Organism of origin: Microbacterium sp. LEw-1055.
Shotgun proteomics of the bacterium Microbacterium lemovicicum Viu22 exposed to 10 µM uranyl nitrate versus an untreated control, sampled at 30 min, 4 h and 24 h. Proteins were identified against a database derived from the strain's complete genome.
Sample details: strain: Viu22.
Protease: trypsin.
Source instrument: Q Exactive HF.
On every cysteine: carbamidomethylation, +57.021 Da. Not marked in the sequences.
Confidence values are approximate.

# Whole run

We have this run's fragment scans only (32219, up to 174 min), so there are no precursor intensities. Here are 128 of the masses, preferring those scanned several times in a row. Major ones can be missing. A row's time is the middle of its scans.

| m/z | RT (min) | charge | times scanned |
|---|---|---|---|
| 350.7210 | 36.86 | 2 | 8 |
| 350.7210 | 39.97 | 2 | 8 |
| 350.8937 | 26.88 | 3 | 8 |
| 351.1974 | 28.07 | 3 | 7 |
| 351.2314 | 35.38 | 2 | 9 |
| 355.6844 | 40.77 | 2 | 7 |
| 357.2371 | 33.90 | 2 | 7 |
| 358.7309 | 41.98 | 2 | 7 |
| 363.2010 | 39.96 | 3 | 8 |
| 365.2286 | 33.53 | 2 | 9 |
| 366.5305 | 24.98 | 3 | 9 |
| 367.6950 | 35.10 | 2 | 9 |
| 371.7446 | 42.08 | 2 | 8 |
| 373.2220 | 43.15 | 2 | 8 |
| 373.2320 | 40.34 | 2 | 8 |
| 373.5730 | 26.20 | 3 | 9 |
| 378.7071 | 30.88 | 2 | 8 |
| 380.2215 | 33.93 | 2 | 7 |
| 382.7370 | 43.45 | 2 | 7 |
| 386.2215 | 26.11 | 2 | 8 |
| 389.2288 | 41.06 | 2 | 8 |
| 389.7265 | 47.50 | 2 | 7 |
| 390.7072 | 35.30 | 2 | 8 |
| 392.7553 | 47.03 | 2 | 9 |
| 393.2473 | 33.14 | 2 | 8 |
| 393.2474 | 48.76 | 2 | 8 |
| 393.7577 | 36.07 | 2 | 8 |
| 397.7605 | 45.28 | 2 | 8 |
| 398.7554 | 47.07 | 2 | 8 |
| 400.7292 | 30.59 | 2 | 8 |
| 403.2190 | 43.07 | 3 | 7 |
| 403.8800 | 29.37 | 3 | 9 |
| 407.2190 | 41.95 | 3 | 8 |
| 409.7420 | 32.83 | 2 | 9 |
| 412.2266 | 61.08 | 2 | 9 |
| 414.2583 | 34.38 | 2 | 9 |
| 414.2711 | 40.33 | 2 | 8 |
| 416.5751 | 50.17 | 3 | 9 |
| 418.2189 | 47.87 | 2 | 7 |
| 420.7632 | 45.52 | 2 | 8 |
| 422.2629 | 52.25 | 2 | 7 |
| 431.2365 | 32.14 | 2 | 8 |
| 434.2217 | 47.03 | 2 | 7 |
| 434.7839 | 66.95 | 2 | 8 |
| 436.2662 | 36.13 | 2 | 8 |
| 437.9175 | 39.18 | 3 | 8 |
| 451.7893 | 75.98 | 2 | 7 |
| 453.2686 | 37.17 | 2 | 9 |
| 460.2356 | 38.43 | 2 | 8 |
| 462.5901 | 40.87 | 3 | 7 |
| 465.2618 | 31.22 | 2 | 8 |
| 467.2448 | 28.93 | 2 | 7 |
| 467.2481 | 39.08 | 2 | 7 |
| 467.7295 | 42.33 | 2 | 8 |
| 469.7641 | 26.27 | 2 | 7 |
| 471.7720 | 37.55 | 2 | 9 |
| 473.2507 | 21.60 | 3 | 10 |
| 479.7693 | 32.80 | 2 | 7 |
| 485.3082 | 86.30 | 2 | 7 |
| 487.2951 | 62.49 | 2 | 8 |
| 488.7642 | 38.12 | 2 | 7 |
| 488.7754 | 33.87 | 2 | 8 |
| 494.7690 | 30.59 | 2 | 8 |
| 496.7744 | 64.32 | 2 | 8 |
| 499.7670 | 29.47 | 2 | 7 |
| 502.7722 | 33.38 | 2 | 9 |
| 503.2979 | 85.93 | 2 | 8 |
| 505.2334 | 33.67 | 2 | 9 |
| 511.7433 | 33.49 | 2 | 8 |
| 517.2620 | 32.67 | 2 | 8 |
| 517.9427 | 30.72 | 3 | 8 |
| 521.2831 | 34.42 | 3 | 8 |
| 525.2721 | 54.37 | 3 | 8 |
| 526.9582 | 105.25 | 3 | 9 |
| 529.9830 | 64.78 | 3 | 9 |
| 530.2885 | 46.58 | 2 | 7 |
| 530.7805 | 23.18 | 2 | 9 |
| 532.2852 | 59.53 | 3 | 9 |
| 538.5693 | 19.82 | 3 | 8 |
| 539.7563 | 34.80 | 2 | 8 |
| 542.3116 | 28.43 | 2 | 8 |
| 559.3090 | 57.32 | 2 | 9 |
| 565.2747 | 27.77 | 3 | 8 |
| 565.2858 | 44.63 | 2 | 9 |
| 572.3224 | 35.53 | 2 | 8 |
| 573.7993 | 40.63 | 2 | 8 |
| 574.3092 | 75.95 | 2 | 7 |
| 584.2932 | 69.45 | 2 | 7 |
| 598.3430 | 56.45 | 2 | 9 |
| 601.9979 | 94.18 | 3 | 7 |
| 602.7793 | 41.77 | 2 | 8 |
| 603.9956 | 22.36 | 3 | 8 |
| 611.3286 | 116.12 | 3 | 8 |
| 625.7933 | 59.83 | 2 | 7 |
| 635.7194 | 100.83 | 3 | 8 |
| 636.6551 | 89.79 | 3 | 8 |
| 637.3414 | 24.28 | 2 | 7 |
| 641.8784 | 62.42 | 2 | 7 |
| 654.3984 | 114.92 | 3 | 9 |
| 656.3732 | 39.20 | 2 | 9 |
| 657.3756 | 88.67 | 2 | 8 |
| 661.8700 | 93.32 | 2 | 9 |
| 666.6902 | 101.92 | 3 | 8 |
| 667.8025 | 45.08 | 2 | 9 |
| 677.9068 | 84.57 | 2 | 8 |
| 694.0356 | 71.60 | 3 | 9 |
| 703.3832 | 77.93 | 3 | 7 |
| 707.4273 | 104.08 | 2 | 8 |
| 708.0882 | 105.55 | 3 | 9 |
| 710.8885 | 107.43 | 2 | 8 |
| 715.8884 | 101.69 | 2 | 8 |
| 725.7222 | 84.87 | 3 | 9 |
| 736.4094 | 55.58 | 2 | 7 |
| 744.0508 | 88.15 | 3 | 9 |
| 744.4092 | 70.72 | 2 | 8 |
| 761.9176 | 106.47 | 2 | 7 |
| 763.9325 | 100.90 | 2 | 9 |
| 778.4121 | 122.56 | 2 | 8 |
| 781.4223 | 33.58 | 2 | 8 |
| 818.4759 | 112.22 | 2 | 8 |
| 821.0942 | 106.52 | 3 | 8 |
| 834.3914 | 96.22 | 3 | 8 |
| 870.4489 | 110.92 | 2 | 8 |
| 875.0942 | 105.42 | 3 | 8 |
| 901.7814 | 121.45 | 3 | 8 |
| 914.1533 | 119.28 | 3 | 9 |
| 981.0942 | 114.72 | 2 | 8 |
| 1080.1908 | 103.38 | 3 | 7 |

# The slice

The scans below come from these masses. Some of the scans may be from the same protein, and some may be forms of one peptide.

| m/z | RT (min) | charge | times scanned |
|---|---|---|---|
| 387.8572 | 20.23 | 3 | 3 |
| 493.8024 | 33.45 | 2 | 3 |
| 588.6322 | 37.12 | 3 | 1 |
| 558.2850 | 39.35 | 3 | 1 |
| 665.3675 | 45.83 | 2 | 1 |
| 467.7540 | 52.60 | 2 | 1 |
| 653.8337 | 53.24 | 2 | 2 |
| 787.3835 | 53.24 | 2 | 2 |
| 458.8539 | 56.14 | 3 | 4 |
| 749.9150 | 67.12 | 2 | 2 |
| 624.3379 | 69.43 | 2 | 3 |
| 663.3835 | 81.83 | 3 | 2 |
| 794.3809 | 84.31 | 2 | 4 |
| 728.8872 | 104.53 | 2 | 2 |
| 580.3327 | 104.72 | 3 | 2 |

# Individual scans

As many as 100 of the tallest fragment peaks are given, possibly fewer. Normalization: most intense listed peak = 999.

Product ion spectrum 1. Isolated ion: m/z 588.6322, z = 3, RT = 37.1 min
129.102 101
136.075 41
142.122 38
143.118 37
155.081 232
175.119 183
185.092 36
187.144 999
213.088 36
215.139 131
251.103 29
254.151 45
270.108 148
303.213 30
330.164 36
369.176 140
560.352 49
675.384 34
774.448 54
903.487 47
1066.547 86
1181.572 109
Best hit: TLDPGVDYEVDEKKR (99%)
Peak labels: imm. Y 136.075, int PG 155.081, y1 175.119, int DP-CO 185.092, a2 187.144, int DP 213.088, b2 215.139, int PGV 254.151, int DPG 270.108, y2 303.213, b3 330.164, int DPGV 369.176, y4 560.352, y5 675.384, y6 774.448, y7 903.487, y8 1066.547, y9 1181.572

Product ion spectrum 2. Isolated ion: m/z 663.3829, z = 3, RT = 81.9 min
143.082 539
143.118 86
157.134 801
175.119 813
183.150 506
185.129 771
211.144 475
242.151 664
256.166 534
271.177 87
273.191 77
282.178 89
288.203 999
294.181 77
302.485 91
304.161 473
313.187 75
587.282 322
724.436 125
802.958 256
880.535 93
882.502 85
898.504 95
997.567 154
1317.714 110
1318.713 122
Best hit: AALQPLAGGLTDRPPIELR (90%)
Peak labels: b2 143.082, int AL-CO 157.134, y1 175.119, int PL-CO 183.150, int AL 185.129, int PL 211.144, int LQ 242.151, b3 256.166, y2-NH3 271.177, int PLA 282.178, y2 288.203, int ALQ 313.187, y6 724.436, y15(2+) 802.958, y7 880.535, b18-H2O(2+) 898.504

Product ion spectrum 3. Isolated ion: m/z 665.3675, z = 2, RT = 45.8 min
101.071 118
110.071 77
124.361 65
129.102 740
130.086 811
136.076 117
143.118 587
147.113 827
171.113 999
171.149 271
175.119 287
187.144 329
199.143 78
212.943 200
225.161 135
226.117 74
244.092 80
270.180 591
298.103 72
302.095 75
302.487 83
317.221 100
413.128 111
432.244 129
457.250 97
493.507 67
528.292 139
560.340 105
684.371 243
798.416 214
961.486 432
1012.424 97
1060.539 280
Best hit: AVVVYNGVAGPQR (99%)
Peak labels: imm. Q 101.071, imm. Y 136.076, a2 143.118, b2 171.113, int VV-CO 171.149, y1 175.119, int VV 199.143, int PQ 226.117, b3 270.180, y4 457.250, y5 528.292, y7 684.371, y8 798.416, y9 961.486, y10 1060.539

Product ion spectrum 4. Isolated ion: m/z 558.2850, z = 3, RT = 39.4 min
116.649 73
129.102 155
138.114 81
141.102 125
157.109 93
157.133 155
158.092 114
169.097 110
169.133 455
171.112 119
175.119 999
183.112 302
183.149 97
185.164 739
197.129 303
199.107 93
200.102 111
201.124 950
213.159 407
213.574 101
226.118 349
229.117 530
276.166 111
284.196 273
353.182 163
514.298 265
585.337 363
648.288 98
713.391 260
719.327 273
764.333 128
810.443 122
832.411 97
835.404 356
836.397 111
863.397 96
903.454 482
Best hit: QSYRDGGVPQAPLER (90%)
Peak labels: y1-H2O 157.109, y1-NH3 158.092, y1 175.119, y4 514.298, y5 585.337, y6 713.391, b7 764.333, y7 810.443, a8 835.404, b8 863.397

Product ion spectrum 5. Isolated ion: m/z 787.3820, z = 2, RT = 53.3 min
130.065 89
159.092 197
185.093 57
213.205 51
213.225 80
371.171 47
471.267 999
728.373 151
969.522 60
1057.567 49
Best hit: WTTESAAVAADPAAGR (60%); anything else (40%)
Peak labels: imm. W 159.092, b3-H2O 371.171, y5 471.267, y8 728.373, y11 969.522

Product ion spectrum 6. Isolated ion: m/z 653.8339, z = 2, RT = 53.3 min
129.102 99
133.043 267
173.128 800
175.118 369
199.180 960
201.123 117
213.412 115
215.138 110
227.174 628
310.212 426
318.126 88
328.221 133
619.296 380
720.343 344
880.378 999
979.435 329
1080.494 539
Best hit: ILTVCTGNICR (99%)
Peak labels: imm. C(cam) 133.043, int TV-CO 173.128, y1 175.118, a2 199.180, int TV 201.123, int LT 215.138, b2 227.174, b3-H2O 310.212, y2-NH3 318.126, b3 328.221, y5 619.296, y6 720.343, y7 880.378, y8 979.435, y9 1080.494

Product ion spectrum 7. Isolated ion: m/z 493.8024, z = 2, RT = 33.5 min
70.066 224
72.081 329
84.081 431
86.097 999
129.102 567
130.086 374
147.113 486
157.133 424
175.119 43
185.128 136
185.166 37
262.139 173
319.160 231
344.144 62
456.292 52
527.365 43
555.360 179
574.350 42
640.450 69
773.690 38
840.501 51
Best hit: RVLSVIGDK (99%)
Peak labels: imm. V 72.081, imm. K-NH3 84.081, imm. L/I 86.097, y1-H2O 129.102, y1-NH3 130.086, y1 147.113, y2 262.139, y3 319.160, b4 456.292, a5 527.365, b5 555.360

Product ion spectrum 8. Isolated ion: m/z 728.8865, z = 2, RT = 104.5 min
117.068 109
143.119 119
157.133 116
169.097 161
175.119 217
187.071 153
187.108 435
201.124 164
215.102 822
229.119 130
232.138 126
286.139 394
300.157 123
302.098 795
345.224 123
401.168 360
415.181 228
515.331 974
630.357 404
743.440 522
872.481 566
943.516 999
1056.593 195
Best hit: VDADLAELDGILGR (99%)
Peak labels: y1 175.119, int DA 187.071, a2 187.108, int DL-CO 201.124, b2 215.102, int DL 229.119, y2 232.138, b3 286.139, int ADL 300.157, int DAD 302.098, y3 345.224, b4 401.168, int DADL 415.181, y5 515.331, y6 630.357, y7 743.440, y8 872.481, y9 943.516, y10 1056.593

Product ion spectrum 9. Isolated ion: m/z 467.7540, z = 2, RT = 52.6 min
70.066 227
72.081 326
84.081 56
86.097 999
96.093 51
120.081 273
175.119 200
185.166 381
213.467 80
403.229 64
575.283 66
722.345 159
Best hit: IVFGDVER (99%)
Peak labels: imm. V 72.081, imm. L/I 86.097, imm. F 120.081, y1 175.119, a2 185.166, y3 403.229, y5 575.283, y6 722.345

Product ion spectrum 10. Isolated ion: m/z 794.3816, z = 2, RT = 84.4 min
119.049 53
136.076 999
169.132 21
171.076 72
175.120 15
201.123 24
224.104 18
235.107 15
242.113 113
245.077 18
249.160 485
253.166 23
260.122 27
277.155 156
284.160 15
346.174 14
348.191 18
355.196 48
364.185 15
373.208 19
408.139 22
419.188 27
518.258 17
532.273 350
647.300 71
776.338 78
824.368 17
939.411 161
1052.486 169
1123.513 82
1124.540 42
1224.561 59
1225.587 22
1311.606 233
Best hit: YLSTALYEDLRED (99%)
Peak labels: imm. Y 136.076, int LS 201.123, int STA-H2O 242.113, y2-H2O 245.077, a2 249.160, int STA 260.122, b2 277.155, b3-H2O 346.174, int ALY 348.191, b3 364.185, int LSTA 373.208, int YED 408.139, y3 419.188, b5-H2O 518.258, y4 532.273, y5 647.300, y6 776.338, y7 939.411, y8 1052.486, y9 1123.513, y10 1224.561, y11 1311.606

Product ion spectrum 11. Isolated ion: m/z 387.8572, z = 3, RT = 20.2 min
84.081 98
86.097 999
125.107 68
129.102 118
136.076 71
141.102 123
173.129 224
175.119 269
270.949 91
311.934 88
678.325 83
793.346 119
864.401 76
Best hit: LSPADDEKMR (90%)
Peak labels: imm. K-NH3 84.081, imm. L/I 86.097, a2 173.129, y1 175.119, y5 678.325, y6 793.346, y7 864.401

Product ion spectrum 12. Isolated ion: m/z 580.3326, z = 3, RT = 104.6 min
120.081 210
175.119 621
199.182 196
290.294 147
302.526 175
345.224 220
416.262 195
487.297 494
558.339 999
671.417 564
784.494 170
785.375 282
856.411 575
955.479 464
Best hit: VRDGELDAVILAAAGLR (99%)
Peak labels: b2-NH3(2+) 120.081, y1 175.119, y3 345.224, y4 416.262, y5 487.297, y6 558.339, y7 671.417, y8 784.494, b7 785.375, b8 856.411, b9 955.479

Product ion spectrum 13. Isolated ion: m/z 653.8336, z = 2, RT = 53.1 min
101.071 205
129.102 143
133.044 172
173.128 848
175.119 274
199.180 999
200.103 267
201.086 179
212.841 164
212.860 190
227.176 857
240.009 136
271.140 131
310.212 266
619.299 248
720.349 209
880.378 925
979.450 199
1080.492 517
Same precursor as scan 6 and at about the same time. The peaks in common include that scan's b2, y1, y5, y6, y7, y8 and y9.
Best hit: ILTVCTGNICR (99%)
Peak labels: imm. C(cam) 133.044, y1 175.119, a2 199.180, b2 227.176, b3-H2O 310.212, y5 619.299, y6 720.349, y7 880.378, y8 979.450, y9 1080.492

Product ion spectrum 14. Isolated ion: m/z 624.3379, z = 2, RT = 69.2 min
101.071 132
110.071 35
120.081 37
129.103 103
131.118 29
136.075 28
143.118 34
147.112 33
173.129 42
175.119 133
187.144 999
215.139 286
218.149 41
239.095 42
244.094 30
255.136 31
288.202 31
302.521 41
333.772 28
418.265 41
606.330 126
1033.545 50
Best hit: TLVDNVGMSLAK (90%)
Peak labels: y1-H2O 129.103, y1 147.112, a2 187.144, b2 215.139, y2 218.149, y4 418.265, y6 606.330, y10 1033.545

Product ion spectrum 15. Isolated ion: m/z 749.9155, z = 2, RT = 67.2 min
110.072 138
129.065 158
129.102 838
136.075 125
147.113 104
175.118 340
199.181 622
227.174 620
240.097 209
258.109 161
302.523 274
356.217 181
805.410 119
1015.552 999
Best hit: ILEQPLSTLSGGQR (90%)
Peak labels: y1 175.118, a2 199.181, b2 227.174, int EQ-H2O 240.097, int EQ 258.109, b3 356.217, y8 805.410, y10 1015.552

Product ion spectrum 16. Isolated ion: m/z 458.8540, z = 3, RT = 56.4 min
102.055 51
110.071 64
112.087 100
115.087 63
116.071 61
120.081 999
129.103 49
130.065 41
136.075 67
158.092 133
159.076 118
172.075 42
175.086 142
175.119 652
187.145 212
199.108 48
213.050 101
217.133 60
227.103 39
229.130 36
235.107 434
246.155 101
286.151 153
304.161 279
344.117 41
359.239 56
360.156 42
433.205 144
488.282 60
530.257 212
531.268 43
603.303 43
Best hit: no confident match

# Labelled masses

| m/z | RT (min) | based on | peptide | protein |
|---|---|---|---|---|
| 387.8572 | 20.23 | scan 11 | LSPADDEKMR | - |
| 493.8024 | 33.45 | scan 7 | RVLSVIGDK | rplQ |
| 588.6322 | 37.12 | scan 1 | TLDPGVDYEVDEKKR | - |
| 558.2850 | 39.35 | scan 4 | QSYRDGGVPQAPLER | - |
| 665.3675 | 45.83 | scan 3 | AVVVYNGVAGPQR | - |
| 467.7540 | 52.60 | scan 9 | IVFGDVER | - |
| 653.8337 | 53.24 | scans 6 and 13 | ILTVCTGNICR | - |
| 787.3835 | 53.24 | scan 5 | WTTESAAVAADPAAGR (uncertain) | - |
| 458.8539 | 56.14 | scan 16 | unknown | - |
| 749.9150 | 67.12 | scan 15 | ILEQPLSTLSGGQR | - |
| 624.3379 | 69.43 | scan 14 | TLVDNVGMSLAK | - |
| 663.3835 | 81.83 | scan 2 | AALQPLAGGLTDRPPIELR | - |
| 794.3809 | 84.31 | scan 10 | YLSTALYEDLRED | - |
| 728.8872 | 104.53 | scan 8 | VDADLAELDGILGR | - |
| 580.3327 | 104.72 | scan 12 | VRDGELDAVILAAAGLR | - |